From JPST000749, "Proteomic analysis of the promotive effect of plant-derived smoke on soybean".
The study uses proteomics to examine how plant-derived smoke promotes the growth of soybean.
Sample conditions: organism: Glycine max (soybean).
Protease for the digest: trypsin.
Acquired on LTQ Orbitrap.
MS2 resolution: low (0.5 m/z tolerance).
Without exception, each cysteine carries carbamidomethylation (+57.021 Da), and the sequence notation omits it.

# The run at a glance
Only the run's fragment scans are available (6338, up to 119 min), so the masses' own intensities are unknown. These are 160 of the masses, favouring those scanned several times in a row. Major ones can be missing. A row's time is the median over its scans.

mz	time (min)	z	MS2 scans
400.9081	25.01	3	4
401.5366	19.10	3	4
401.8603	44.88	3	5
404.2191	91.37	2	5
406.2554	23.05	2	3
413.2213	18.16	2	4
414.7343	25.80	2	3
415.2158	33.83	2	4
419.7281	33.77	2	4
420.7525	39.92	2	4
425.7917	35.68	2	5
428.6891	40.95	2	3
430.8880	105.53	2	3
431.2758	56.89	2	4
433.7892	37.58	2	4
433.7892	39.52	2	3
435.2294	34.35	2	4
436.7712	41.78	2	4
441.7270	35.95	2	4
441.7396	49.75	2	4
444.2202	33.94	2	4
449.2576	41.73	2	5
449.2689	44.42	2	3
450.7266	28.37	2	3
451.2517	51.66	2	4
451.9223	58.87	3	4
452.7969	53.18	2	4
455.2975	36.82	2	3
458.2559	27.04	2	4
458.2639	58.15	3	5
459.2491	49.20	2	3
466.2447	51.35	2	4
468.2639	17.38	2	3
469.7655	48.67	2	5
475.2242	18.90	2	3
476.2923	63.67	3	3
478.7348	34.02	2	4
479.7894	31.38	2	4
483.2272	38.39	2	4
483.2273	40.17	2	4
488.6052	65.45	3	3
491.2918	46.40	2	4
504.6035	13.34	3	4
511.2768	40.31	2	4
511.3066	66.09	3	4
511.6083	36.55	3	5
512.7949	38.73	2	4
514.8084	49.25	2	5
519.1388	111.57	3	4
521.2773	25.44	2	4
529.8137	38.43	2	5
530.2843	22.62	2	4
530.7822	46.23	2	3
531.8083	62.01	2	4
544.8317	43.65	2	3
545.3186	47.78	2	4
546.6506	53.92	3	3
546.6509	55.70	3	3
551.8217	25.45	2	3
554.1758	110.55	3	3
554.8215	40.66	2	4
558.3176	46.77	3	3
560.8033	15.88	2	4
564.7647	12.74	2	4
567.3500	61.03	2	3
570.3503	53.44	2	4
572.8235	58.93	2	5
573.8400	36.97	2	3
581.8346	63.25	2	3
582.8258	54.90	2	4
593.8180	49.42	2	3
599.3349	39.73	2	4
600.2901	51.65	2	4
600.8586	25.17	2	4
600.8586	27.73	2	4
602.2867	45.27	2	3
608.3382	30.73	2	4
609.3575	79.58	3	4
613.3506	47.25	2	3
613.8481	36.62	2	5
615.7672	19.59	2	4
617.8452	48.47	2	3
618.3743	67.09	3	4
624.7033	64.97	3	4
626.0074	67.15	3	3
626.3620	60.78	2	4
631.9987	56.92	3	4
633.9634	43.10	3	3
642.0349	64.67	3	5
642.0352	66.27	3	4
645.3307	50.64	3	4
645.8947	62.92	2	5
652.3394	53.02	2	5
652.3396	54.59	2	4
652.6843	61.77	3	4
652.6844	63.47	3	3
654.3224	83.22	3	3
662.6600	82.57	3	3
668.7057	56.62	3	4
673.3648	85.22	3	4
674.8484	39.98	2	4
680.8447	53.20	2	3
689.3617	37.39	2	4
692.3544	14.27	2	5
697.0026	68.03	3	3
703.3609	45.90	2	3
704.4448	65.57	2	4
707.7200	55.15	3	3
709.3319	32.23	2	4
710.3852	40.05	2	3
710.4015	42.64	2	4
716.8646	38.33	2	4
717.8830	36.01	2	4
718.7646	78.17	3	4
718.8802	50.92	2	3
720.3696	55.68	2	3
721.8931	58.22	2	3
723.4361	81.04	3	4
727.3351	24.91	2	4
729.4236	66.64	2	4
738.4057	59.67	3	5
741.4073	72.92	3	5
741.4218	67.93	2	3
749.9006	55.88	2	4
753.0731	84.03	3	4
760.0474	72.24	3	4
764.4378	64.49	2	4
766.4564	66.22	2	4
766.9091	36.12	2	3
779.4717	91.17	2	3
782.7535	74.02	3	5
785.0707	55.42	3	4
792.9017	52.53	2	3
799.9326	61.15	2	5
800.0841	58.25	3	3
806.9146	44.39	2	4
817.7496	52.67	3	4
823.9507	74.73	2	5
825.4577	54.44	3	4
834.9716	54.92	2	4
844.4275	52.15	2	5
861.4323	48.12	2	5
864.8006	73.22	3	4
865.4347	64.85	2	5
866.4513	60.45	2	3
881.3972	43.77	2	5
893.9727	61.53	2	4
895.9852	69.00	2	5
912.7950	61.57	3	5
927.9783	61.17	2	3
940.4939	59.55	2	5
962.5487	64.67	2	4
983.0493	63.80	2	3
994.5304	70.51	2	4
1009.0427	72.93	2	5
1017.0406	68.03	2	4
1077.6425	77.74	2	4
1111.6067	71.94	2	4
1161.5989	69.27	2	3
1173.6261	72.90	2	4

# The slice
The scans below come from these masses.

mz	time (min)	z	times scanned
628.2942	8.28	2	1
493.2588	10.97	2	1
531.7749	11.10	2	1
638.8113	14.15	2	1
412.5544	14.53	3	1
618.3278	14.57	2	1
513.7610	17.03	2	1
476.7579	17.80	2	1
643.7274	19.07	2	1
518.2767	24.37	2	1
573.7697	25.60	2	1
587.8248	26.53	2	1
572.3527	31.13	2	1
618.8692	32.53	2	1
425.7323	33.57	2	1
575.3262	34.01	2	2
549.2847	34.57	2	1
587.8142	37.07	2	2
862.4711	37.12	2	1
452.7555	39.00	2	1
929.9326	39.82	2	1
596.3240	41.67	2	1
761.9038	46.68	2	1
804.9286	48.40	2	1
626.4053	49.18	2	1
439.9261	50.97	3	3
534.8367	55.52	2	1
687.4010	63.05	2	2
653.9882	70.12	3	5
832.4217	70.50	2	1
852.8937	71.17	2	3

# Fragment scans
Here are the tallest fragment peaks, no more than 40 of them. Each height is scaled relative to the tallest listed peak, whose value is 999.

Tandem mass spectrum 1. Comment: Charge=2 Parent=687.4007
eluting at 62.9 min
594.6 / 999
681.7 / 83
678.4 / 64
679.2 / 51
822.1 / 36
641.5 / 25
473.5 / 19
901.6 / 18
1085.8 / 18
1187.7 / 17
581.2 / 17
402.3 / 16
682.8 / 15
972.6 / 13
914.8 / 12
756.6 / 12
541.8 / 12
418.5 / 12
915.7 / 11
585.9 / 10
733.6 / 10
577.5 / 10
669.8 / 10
Top candidate: VSPPLFFLALNR (90%)
Labelled peaks: y10^2 (594.6), b6 (641.5), precursor-H2O^2 (678.4), b8 (901.6)

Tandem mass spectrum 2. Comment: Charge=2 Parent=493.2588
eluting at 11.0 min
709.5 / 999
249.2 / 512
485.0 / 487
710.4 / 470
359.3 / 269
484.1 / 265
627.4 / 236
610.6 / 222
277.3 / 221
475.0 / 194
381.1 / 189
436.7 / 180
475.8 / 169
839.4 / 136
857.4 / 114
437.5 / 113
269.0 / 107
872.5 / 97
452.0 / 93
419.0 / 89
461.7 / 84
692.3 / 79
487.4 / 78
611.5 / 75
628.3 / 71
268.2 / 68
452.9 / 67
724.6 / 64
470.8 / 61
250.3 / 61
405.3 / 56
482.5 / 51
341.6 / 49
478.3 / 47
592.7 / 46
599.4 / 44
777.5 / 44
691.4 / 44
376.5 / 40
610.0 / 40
Top candidate: LYVNHPDK (99%)
Labelled peaks: a2 (249.2), b2 (277.3), y3 (359.3), y4-H2O (478.3), a5 (599.4), b5 (627.4), b5 iso1 (628.3), y6-H2O (691.4), y6 (709.5), y6 iso1 (710.4), b6 (724.6), b7 (839.4), y7 (872.5)

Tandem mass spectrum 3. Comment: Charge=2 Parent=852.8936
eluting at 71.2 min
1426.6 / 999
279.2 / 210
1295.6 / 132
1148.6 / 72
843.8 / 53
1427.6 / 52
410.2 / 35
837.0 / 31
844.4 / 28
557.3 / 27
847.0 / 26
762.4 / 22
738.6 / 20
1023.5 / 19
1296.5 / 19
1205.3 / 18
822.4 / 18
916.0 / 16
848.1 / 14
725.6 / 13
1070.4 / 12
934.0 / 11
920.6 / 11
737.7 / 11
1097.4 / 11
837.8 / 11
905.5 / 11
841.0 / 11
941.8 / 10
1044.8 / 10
Top candidate: LFMLDYHDIFMPY (90%)
Labelled peaks: y2 (279.2), y3 (410.2), y4 (557.3), b12^2 (762.4), precursor-H2O^2 (843.8), b7 (920.6), b9 (1148.6), b10 (1295.6), b10 iso1 (1296.5), b11 (1426.6), b11 iso1 (1427.6)

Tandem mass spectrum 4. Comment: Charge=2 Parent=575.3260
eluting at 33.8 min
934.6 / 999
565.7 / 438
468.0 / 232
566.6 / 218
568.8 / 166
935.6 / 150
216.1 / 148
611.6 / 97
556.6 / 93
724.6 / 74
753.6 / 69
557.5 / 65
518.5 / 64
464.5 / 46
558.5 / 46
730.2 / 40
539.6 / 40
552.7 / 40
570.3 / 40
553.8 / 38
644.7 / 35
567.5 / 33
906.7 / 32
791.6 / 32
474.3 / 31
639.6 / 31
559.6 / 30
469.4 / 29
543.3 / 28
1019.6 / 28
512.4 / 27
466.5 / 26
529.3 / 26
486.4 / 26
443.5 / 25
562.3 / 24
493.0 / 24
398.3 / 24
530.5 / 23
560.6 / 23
Top candidate: SKPIIFSMAR (35%) / SKPILFSMAR (10%) / SKPLIFSMAR (10%)
Mass alone cannot separate the I and L versions.
Labelled peaks (best match): b2 (216.1), y4 (464.5), y8^2 (468.0), b5 (539.6), y5 (611.6), y6 (724.6), y8 (934.6), y8 iso1 (935.6)

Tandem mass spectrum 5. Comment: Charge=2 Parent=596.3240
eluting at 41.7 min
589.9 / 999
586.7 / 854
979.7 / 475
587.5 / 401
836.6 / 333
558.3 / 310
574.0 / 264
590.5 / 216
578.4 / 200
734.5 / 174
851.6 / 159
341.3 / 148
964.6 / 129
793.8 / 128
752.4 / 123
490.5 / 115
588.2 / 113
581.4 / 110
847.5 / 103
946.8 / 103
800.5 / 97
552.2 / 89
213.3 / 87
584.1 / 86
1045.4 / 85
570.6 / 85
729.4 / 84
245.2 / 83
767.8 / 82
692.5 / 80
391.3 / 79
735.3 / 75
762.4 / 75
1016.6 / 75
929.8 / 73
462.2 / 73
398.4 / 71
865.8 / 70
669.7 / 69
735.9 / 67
Top candidate: VLADTFFGPPK (99%)
Labelled peaks: b2 (213.3), y3 (341.3), y4 (398.4), y9^2 (490.5), y6 (692.5), b8 (851.6), y9 (979.7)

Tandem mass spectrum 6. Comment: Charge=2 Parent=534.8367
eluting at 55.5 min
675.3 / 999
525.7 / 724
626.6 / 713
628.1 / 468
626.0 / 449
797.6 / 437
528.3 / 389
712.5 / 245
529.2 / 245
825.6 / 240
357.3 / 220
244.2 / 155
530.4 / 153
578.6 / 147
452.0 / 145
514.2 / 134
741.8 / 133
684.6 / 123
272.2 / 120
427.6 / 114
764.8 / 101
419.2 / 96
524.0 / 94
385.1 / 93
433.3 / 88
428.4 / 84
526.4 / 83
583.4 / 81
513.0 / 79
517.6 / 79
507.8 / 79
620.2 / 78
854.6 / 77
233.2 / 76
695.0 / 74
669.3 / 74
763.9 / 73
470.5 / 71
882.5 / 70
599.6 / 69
Top candidate: DGVLTLIIPK (99%)
Labelled peaks: y2 or a3 (244.2), b3 (272.2), y3 (357.3), b4 (385.1), y4 (470.5), precursor-H2O^2 (525.7), y5 (583.4), y6 (684.6), b7 (712.5), y7 (797.6), b8 (825.6)

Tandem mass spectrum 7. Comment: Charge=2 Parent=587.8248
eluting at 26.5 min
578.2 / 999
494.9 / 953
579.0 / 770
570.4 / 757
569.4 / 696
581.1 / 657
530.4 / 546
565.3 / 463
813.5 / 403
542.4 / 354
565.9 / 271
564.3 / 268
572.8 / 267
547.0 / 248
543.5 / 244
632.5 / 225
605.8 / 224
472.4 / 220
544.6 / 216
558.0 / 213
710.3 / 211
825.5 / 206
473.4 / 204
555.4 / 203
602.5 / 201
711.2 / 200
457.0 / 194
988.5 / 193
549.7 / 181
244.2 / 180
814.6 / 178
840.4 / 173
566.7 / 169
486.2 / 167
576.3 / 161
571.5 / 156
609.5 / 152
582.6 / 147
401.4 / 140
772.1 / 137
Top candidate: LAYDTHAIIR isolated at M+2 (90%)
Labelled peaks: y3 (401.4), y4 (472.4), y8^2 (494.9), y9^2 (530.4), b5 (564.3), precursor-H2O^2 (578.2), y5 (609.5), y6 (710.3), y7 (825.5), y8 (988.5)

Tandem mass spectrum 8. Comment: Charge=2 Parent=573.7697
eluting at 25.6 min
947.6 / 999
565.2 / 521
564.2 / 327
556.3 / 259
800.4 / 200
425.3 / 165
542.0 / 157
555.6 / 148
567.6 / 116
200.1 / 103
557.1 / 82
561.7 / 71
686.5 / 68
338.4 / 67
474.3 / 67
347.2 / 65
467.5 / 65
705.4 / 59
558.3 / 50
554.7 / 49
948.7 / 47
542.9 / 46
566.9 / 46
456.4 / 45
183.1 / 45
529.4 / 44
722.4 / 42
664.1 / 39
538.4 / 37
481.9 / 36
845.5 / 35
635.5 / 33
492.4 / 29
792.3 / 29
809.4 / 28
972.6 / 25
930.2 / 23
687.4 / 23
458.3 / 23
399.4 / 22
Top candidate: AQFNNFSYR (99%)
Labelled peaks: b2-NH3 (183.1), b2 (200.1), y2 (338.4), b3 (347.2), y3 (425.3), y7^2 (474.3), y8^2 (538.4), b5-NH3 (558.3), precursor-H2O^2 (565.2), y5 (686.5), y5 iso1 (687.4), b6-NH3 (705.4), b6 (722.4), b7-NH3 (792.3), y6 (800.4), b7 (809.4), y7 (947.6), y7 iso1 (948.7), b8 (972.6)

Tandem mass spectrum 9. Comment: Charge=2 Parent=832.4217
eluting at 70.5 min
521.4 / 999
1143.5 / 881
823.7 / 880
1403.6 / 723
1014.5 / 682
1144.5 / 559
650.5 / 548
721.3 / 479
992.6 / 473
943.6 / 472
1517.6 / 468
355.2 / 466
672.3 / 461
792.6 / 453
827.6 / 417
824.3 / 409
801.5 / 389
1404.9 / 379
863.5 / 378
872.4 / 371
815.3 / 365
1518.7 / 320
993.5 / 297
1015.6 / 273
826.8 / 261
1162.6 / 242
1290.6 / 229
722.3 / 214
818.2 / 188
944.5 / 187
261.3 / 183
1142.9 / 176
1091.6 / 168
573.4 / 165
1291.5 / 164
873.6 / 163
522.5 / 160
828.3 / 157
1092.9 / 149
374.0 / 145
Top candidate: MGLEAAVEAAAEFLNK (99%)
Labelled peaks: y2 (261.3), y3 (374.0), y4 (521.4), y4 iso1 (522.5), b6 (573.4), y5 (650.5), b7 (672.3), y6 (721.3), y6 iso1 (722.3), y7 (792.6), b8 (801.5), precursor-H2O^2 (823.7), precursor-NH3^2 (824.3), y8 (863.5), b9 (872.4), b10 (943.6), b10 iso1 (944.5), y9 (992.6), y9 iso1 (993.5), b11 (1014.5), b11 iso1 (1015.6), y10 (1091.6), b12 (1143.5), b12 iso1 (1144.5), y11 (1162.6), b13 (1290.6), b13 iso1 (1291.5), b14 (1403.6), b15 (1517.6), b15 iso1 (1518.7)

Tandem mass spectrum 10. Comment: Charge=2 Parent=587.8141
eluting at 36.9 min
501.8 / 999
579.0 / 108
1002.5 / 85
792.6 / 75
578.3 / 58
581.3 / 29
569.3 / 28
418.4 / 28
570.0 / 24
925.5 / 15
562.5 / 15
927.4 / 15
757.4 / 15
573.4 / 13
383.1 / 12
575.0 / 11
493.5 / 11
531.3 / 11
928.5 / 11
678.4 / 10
Top candidate: TAPINFLNER (99%)
Labelled peaks: y3 (418.4), y8^2 (501.8), y4 (531.3), precursor-H2O^2 (579.0), y6 (792.6), y8 (1002.5)

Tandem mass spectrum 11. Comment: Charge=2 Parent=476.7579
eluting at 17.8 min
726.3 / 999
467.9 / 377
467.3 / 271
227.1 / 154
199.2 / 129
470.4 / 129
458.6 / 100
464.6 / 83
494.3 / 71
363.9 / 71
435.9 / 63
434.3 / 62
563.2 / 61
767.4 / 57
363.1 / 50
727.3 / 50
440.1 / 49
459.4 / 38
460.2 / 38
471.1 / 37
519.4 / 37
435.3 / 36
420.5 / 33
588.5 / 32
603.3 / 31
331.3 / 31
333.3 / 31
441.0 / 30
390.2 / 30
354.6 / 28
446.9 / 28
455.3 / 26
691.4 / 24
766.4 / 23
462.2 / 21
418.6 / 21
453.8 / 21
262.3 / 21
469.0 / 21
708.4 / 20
Top candidate: LIYETASR (98%)
Labelled peaks: a2 (199.2), b2 (227.1), y2 (262.3), y3 (333.3), b3 (390.2), y4 (434.3), precursor-H2O^2 (467.9), b4 (519.4), y5 (563.2), b6 (691.4), y6-H2O (708.4), y6 (726.3), y6 iso1 (727.3)

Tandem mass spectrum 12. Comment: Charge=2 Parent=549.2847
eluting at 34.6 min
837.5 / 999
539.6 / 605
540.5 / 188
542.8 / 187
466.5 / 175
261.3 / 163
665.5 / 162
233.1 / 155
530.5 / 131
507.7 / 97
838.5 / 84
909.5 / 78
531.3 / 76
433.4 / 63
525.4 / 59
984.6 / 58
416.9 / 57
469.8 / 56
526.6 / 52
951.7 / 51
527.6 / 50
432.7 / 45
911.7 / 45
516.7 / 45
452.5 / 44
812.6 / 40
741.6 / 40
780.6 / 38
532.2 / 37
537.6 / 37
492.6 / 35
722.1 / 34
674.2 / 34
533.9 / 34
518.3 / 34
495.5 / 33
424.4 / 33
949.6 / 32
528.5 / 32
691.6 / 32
Top candidate: LFGDLGANYK (99%)
Labelled peaks: a2 (233.1), b2 (261.3), y3 (424.4), b4 (433.4), y4 (495.5), y6 (665.5), y7 (780.6), y8 (837.5), y8 iso1 (838.5), b9 (951.7), y9 (984.6)

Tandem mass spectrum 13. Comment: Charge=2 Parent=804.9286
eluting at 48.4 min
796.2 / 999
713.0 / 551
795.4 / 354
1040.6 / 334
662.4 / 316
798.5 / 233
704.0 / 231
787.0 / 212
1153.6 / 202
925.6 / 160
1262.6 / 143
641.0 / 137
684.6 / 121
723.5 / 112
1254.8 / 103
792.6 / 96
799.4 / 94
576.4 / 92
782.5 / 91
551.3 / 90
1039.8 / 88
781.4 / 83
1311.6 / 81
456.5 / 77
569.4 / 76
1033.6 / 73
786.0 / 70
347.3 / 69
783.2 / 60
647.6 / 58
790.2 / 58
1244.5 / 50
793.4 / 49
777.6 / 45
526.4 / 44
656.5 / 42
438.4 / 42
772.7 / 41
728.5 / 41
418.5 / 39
Top candidate: IALGTLDDSFSAASLK (99%)
Labelled peaks: y3 (347.3), y4 (418.5), b5-H2O (438.4), b5 (456.5), b6-H2O (551.3), b6 (569.4), y6 (576.4), y13-H2O^2 (647.6), b7 (684.6), y14-H2O^2 (704.0), y14^2 (713.0), y7 (723.5), b8-H2O (781.4), y8-H2O (792.6), y8-NH3 (793.4), precursor-H2O^2 (796.2), y9 (925.6), b10 (1033.6), y10 (1040.6), y11 (1153.6), b13-H2O (1244.5), y12 (1254.8), b13 (1262.6), y13 (1311.6)

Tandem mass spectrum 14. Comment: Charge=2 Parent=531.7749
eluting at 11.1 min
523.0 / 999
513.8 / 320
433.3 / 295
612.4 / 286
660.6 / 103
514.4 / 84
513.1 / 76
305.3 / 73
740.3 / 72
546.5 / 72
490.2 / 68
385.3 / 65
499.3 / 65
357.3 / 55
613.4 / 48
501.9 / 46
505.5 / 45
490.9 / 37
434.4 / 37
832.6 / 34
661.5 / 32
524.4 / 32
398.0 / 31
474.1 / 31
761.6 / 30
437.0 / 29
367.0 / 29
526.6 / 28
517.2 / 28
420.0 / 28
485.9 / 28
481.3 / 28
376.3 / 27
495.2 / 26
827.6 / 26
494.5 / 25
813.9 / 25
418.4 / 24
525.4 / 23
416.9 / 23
Top candidate: ETATNIGASAK (99%)
Labelled peaks: y3 (305.3), y4 (376.3), b4-H2O (385.3), y9^2 (416.9), y5 (433.3), y5 iso1 (434.4), b5-H2O (499.3), precursor-H2O^2 (523.0), y6 (546.5), b6-H2O (612.4), y7 (660.6), y7 iso1 (661.5), y8 (761.6), b9-H2O (827.6), y9 (832.6)

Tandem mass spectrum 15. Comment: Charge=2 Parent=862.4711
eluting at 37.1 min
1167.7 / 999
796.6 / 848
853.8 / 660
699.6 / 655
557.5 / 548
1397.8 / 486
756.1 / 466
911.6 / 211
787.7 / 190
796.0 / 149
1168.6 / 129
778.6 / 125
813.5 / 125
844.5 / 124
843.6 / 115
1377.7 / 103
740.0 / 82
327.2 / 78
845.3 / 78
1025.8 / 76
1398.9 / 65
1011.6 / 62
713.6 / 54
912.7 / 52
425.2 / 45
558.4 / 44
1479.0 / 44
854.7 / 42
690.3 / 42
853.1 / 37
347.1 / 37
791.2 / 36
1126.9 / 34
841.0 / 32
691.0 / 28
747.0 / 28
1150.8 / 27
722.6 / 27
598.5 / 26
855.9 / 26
Top candidate: NVLPSSTNPTRPLTLN (99%)
Labelled peaks: b3 (327.2), y5 (557.5), y5 iso1 (558.4), b6 (598.5), y13^2 or b7 (699.6), y6 (713.6), b14^2 (740.0), y14-H2O^2 (747.0), y14^2 (756.1), b15-H2O^2 (787.7), b8 (813.5), precursor-H2O^2 (853.8), y8 (911.6), y8 iso1 (912.7), b10 (1011.6), y9 (1025.8), b11-NH3 (1150.8), b11 (1167.7), b11 iso1 (1168.6), b13 (1377.7), y13 (1397.8), y13 iso1 (1398.9), b14 (1479.0)

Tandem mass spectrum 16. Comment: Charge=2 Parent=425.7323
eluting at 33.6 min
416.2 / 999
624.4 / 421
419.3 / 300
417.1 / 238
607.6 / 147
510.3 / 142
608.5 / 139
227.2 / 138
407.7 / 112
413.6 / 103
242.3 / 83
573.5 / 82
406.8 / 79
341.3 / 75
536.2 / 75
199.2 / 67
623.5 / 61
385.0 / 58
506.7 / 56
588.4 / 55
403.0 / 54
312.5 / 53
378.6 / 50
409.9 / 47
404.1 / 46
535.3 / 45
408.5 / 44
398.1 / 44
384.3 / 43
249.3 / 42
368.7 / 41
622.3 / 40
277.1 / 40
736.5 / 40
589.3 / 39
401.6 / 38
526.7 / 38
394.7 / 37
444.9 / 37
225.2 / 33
Top candidate: ILNPWAH (95%)
Labelled peaks: a2 (199.2), b2 or y2 (227.2), b3 (341.3), y4 (510.3), y5 (624.4)

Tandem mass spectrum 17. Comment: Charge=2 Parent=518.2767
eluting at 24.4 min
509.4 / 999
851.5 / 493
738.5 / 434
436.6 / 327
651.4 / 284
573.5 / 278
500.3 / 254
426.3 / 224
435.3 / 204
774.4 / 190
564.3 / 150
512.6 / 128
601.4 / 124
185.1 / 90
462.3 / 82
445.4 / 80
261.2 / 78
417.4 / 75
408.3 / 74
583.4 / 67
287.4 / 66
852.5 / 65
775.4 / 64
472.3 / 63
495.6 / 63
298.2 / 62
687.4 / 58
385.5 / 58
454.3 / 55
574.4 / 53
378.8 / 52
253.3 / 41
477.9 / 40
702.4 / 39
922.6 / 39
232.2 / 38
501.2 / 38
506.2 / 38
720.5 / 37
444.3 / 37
Top candidate: LALSSEPYR (99%)
Labelled peaks: b2 (185.1), b3 (298.2), y7^2 (426.3), y3 (435.3), a5 (444.3), b5-H2O (454.3), b5 (472.3), precursor-H2O^2 (509.4), y4 (564.3), a6 (573.5), b6-H2O (583.4), b6 (601.4), y5 (651.4), y6-H2O (720.5), y6 (738.5), y7 (851.5), y7 iso1 (852.5), y8 (922.6)

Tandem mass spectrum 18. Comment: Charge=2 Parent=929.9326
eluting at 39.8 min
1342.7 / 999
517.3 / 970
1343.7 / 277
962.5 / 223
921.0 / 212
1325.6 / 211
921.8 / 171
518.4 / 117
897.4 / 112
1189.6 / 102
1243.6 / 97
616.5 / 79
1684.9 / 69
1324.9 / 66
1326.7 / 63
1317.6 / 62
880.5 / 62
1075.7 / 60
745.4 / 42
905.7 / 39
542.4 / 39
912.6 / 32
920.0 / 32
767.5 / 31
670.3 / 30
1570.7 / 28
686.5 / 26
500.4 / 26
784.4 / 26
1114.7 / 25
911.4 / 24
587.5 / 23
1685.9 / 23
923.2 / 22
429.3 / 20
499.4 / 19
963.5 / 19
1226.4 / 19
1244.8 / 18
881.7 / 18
Top candidate: PAEMIQNLGCEVPMNR (99%)
Labelled peaks: b4 (429.3), y4-H2O (499.4), y4-NH3 (500.4), y4 (517.3), y4 iso1 (518.4), b5 (542.4), y5 (616.5), b6 (670.3), y6 (745.4), b7-NH3 (767.5), b7 (784.4), b8-NH3 (880.5), b8-NH3 iso1 (881.7), b8 (897.4), y7 (905.7), precursor-H2O^2 (921.0), y8 (962.5), y8 iso1 (963.5), y9 (1075.7), b10 (1114.7), y10 (1189.6), b11 (1243.6), y11 (1317.6), b12-H2O (1324.9), b12-NH3 (1325.6), b12-NH3 iso1 (1326.7), b12 (1342.7), b12 iso1 (1343.7), b14 (1570.7), b15 (1684.9), b15 iso1 (1685.9)

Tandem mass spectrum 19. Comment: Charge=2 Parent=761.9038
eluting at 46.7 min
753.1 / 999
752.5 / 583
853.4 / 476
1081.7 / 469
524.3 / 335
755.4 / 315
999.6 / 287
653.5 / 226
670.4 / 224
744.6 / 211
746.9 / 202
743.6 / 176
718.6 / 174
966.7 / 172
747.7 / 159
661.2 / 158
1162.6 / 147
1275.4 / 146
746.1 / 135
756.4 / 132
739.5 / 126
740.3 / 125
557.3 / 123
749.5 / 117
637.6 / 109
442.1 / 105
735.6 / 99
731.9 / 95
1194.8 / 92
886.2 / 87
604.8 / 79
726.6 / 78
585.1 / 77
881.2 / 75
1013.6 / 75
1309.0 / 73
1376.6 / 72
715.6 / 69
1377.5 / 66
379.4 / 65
Top candidate: VDNLDLSEIYLTK (99%)
Labelled peaks: b4 (442.1), y4 (524.3), b5 (557.3), y5 (637.6), b6-NH3 (653.5), b6 (670.4), b7-H2O (739.5), b7-NH3 (740.3), y6-NH3 (749.5), precursor-H2O^2 (753.1), y7 (853.4), y8 (966.7), b9 (999.6), y9 (1081.7), b10 (1162.6), y10 (1194.8), b12 (1376.6), b12 iso1 (1377.5)

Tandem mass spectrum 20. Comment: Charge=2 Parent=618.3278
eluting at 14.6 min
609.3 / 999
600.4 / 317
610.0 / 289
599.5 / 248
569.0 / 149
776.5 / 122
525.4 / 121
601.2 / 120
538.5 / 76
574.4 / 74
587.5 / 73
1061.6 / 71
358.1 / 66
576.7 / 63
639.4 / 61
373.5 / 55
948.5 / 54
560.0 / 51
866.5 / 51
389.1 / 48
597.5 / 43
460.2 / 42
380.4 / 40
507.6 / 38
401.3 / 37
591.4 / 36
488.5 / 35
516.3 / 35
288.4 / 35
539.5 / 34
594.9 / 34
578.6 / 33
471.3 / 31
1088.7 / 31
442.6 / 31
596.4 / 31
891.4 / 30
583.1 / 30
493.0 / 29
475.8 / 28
Top candidate: VSGTDHTHILR (99%)
Labelled peaks: y2 (288.4), y3 (401.3), b5 (460.2), y9^2 (525.4), y4 (538.5), y4 iso1 (539.5), y10^2 (569.0), precursor-H2O^2 (609.3), y5 (639.4), y6 (776.5), b9 (948.5), b10 (1061.6)

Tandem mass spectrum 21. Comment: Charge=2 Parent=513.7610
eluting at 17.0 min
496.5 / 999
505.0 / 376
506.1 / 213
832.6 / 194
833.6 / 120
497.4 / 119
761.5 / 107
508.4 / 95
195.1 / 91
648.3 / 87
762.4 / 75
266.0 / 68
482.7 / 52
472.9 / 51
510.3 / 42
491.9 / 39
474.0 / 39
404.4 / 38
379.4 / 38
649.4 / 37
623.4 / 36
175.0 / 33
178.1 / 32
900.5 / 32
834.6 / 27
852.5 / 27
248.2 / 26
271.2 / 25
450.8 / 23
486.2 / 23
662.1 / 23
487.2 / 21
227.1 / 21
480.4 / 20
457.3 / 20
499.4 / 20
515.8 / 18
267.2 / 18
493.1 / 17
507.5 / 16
Top candidate: GHALMLNDR (50%) / GHALMINDR (50%)
Mass alone cannot separate the I and L versions.
Labelled peaks (best match): y1 (175.0), b2 (195.1), b3-H2O (248.2), b3 (266.0), b4 (379.4), y3 (404.4), y4-H2O (499.4), precursor-H2O^2 (505.0), b5 (510.3), b6 (623.4), y5 (648.3), y5 iso1 (649.4), y6 (761.5), y7 (832.6), y7 iso1 (833.6), b8 (852.5)

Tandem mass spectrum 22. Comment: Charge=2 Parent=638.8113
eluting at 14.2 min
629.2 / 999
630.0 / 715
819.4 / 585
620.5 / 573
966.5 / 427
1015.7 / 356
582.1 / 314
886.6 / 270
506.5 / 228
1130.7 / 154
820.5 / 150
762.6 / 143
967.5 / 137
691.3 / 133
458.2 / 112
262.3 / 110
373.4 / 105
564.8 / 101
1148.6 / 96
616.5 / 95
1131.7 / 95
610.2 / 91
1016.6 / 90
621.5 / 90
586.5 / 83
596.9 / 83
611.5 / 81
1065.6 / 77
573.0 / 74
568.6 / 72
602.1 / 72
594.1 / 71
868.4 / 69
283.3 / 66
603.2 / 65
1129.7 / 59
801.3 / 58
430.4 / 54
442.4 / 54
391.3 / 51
Top candidate: GGPVFGAGKDEDK (99%)
Labelled peaks: y2 (262.3), a4 (283.3), y3 (391.3), a5 (430.4), b5 (458.2), y4 (506.5), b7-H2O (568.6), y11-H2O^2 (573.0), y11^2 (582.1), b7 (586.5), y5-H2O (616.5), y6 (691.3), y7 (762.6), y8-H2O (801.3), y8 (819.4), y8 iso1 (820.5), b10-H2O (868.4), b10 (886.6), y9 (966.5), y9 iso1 (967.5), b11 (1015.7), b11 iso1 (1016.6), y10 (1065.6), b12 (1130.7), b12 iso1 (1131.7)

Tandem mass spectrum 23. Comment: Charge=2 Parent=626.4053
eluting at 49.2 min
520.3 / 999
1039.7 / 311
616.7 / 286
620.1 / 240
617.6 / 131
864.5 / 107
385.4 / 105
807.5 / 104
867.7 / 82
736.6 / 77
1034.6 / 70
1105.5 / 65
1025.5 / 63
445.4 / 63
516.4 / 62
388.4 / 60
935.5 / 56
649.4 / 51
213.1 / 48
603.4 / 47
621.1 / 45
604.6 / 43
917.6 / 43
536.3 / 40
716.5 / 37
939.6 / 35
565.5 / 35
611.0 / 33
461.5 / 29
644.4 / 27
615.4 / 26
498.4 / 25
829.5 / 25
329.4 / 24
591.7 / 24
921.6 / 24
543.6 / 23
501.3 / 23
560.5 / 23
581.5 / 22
Top candidate: LVPLLISAGAVAK (99%)
Labelled peaks: b2 (213.1), y4 (388.4), y5 (445.4), y6-H2O (498.4), y6 (516.4), y11^2 (520.3), b5 (536.3), y7 (603.4), b6 (649.4), y8 (716.5), b7 (736.6), b8 (807.5), y9 (829.5), b9 (864.5), b10-H2O (917.6), b10 (935.5), b11 (1034.6), y11 (1039.7)

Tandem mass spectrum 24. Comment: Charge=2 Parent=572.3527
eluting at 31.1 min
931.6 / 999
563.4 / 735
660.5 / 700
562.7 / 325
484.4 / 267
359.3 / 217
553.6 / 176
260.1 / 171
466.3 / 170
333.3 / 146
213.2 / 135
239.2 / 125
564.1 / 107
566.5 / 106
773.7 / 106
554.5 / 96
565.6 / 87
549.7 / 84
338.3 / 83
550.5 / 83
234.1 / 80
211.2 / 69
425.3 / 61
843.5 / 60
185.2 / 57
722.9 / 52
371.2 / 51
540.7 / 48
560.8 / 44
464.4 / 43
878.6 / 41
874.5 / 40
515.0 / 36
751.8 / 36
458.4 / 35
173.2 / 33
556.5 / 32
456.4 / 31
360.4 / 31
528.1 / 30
Top candidate: IVGTIPTTITK (99%)
Labelled peaks: a2 (185.2), b2 (213.2), b4 (371.2), a5 (456.4), b5-H2O or y9^2 (466.3), b5 (484.4), y6 (660.5), y7 (773.7), y8 (874.5), b9-H2O (878.6), y9 (931.6)

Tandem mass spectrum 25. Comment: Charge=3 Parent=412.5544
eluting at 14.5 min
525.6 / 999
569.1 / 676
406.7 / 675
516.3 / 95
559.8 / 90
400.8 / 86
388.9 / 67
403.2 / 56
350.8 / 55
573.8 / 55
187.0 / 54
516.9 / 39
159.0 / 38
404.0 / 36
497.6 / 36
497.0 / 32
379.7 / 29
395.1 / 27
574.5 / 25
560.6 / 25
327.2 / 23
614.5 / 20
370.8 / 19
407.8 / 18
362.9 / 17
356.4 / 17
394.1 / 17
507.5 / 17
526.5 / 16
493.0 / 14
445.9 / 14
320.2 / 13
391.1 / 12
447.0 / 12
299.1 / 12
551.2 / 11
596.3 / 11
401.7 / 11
Top candidate: VSGTDHTHILR (99%)
Labelled peaks: a2 (159.0), b2 (187.0), b4-H2O (327.2), y6^2 (388.9), precursor-H2O^3 (406.7), y8^2 (497.0), y9-H2O^2 (516.3), y9^2 (525.6), y10-H2O^2 (559.8), y10^2 (569.1)

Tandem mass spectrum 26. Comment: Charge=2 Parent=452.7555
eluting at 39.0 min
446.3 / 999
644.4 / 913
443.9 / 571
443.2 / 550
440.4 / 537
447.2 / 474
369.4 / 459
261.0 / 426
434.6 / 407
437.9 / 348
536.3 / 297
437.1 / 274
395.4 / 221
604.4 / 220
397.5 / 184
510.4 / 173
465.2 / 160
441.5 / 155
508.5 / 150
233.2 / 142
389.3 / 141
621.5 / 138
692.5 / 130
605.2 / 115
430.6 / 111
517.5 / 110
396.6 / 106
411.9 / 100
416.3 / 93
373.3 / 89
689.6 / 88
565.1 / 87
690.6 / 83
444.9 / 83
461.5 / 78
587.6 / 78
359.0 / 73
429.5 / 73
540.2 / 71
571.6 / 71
Top candidate: FLGFAPPR (98%)
Labelled peaks: a2 (233.2), b2 (261.0), y3 (369.4), y4 (440.4), y4 iso1 (441.5), precursor-H2O^2 (443.9), b4 (465.2), b5 (536.3), y5 (587.6), y6 (644.4)

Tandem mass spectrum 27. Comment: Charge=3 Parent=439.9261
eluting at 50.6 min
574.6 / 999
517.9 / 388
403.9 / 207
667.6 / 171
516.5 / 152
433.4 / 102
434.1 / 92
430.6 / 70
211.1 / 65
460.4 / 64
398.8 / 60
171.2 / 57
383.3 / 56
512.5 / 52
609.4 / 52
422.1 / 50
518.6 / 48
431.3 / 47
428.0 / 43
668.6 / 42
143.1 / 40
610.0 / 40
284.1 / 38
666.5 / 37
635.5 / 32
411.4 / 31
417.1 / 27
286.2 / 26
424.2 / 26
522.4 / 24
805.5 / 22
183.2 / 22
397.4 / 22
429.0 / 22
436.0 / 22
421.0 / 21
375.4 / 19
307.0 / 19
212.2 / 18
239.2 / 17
Top candidate: GLLDLGHPLLNR (99%)
Labelled peaks: b2 (171.2), b3 (284.1), y7^2 (403.9), precursor-H2O^3 (434.1), y8^2 (460.4), y9^2 (517.9), y10^2 (574.6)

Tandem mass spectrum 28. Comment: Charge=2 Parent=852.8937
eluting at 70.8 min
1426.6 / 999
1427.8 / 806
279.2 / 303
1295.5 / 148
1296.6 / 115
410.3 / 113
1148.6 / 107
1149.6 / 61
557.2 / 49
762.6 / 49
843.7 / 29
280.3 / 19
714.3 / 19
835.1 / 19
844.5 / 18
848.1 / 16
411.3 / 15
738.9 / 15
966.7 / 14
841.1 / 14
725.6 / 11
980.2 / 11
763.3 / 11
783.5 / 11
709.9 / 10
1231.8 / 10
The same precursor as scan 3 and at about the same time. Recurring here: that scan's b9, b10, b11, b12^2, y2, y3 and y4.
Top candidate: LFMLDYHDIFMPY (90%)
Labelled peaks: y2 (279.2), y3 (410.3), y3 iso1 (411.3), y4 (557.2), b12^2 (762.6), b6 (783.5), precursor-H2O^2 (843.7), b9 (1148.6), b9 iso1 (1149.6), b10 (1295.5), b10 iso1 (1296.6), b11 (1426.6), b11 iso1 (1427.8)

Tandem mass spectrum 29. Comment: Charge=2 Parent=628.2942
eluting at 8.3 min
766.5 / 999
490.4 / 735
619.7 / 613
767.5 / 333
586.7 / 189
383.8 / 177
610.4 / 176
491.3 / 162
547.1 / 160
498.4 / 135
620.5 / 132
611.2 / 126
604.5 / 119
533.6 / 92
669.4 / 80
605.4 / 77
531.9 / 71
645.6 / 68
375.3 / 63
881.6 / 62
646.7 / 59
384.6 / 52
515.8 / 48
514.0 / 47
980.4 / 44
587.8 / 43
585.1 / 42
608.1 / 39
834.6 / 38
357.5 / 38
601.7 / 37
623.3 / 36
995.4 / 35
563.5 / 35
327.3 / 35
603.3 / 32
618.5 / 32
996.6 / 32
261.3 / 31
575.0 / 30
Top candidate: YPNDPHQQTR (99%)
Labelled peaks: b2 (261.3), b3 (375.3), y6^2 (383.8), b4 (490.4), b4 iso1 (491.3), y8^2 (498.4), y9^2 (547.1), precursor-H2O^2 (619.7), y5 (669.4), y6 (766.5), y6 iso1 (767.5), b7-H2O (834.6), y7 (881.6), b8 (980.4)

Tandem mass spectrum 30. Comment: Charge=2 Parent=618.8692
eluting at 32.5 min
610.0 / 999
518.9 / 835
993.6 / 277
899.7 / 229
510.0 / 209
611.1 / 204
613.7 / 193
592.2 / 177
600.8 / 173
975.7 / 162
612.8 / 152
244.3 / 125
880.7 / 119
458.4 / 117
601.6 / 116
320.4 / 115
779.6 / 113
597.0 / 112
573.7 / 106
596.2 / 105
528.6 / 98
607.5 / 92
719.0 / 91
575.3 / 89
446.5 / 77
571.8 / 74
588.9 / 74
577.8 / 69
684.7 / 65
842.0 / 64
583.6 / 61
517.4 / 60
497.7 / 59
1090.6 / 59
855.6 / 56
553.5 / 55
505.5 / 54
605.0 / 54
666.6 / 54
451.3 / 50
Top candidate: SIHSQILTLPK (99%)
Labelled peaks: y2 (244.3), b3-H2O (320.4), y4 (458.4), y9-H2O^2 (510.0), y9^2 (518.9), precursor-H2O^2 (610.0), y6 (684.7), b7 (779.6), b8 (880.7), y8 (899.7), b9-H2O (975.7), b9 (993.6), b10 (1090.6)

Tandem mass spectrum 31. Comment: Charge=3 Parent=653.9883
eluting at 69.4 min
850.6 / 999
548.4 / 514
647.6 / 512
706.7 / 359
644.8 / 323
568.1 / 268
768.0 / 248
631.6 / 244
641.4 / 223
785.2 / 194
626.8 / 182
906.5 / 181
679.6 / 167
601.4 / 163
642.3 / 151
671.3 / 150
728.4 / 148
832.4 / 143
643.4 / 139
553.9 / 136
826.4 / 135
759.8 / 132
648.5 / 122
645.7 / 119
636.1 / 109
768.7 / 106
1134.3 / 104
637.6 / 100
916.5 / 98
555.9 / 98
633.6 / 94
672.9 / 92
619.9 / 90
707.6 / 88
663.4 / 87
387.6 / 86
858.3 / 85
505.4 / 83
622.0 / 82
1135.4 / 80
Top candidate: LFMLDYHDVFMPYIR (99%)
Labelled peaks: b4 (505.4), y4 (548.4), b9^2 (568.1), b10^2 (641.4), y10^2 (671.3), y5 (679.6), b11^2 (706.7), y11^2 (728.4), y12^2 (785.2), y6 (826.4), y13^2 (850.6)

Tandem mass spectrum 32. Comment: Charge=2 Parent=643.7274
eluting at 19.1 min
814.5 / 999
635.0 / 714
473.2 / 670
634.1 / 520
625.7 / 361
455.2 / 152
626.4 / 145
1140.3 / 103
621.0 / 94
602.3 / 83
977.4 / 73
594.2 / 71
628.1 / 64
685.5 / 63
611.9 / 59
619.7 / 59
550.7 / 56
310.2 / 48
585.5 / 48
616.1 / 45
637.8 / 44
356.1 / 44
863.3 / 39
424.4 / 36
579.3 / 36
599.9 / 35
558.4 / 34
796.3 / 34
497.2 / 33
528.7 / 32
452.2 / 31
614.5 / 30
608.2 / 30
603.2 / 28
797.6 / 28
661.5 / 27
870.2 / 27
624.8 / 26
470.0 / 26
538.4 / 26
Top candidate: no peptide assigned

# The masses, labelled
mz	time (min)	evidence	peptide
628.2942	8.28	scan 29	YPNDPHQQTR
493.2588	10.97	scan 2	LYVNHPDK
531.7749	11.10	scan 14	ETATNIGASAK
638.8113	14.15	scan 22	GGPVFGAGKDEDK
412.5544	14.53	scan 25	VSGTDHTHILR
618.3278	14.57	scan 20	VSGTDHTHILR
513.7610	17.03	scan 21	GHALMLNDR (I or L uncertain)
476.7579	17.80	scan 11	LIYETASR
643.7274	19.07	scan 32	unlabelled
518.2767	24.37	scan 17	LALSSEPYR
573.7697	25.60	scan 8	AQFNNFSYR
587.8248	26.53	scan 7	LAYDTHAIIR isolated at M+2
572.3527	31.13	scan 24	IVGTIPTTITK
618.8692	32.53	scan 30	SIHSQILTLPK
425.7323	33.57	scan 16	ILNPWAH
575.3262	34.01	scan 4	SKPIIFSMAR (only a guess)
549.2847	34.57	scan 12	LFGDLGANYK
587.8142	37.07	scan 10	TAPINFLNER
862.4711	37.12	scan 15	NVLPSSTNPTRPLTLN
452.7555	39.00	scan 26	FLGFAPPR
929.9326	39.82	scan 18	PAEMIQNLGCEVPMNR
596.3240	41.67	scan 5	VLADTFFGPPK
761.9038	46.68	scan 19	VDNLDLSEIYLTK
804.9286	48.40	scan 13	IALGTLDDSFSAASLK
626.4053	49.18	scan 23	LVPLLISAGAVAK
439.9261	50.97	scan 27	GLLDLGHPLLNR
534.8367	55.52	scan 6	DGVLTLIIPK
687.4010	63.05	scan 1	VSPPLFFLALNR
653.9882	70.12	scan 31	LFMLDYHDVFMPYIR
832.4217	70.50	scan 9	MGLEAAVEAAAEFLNK
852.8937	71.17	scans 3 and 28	LFMLDYHDIFMPY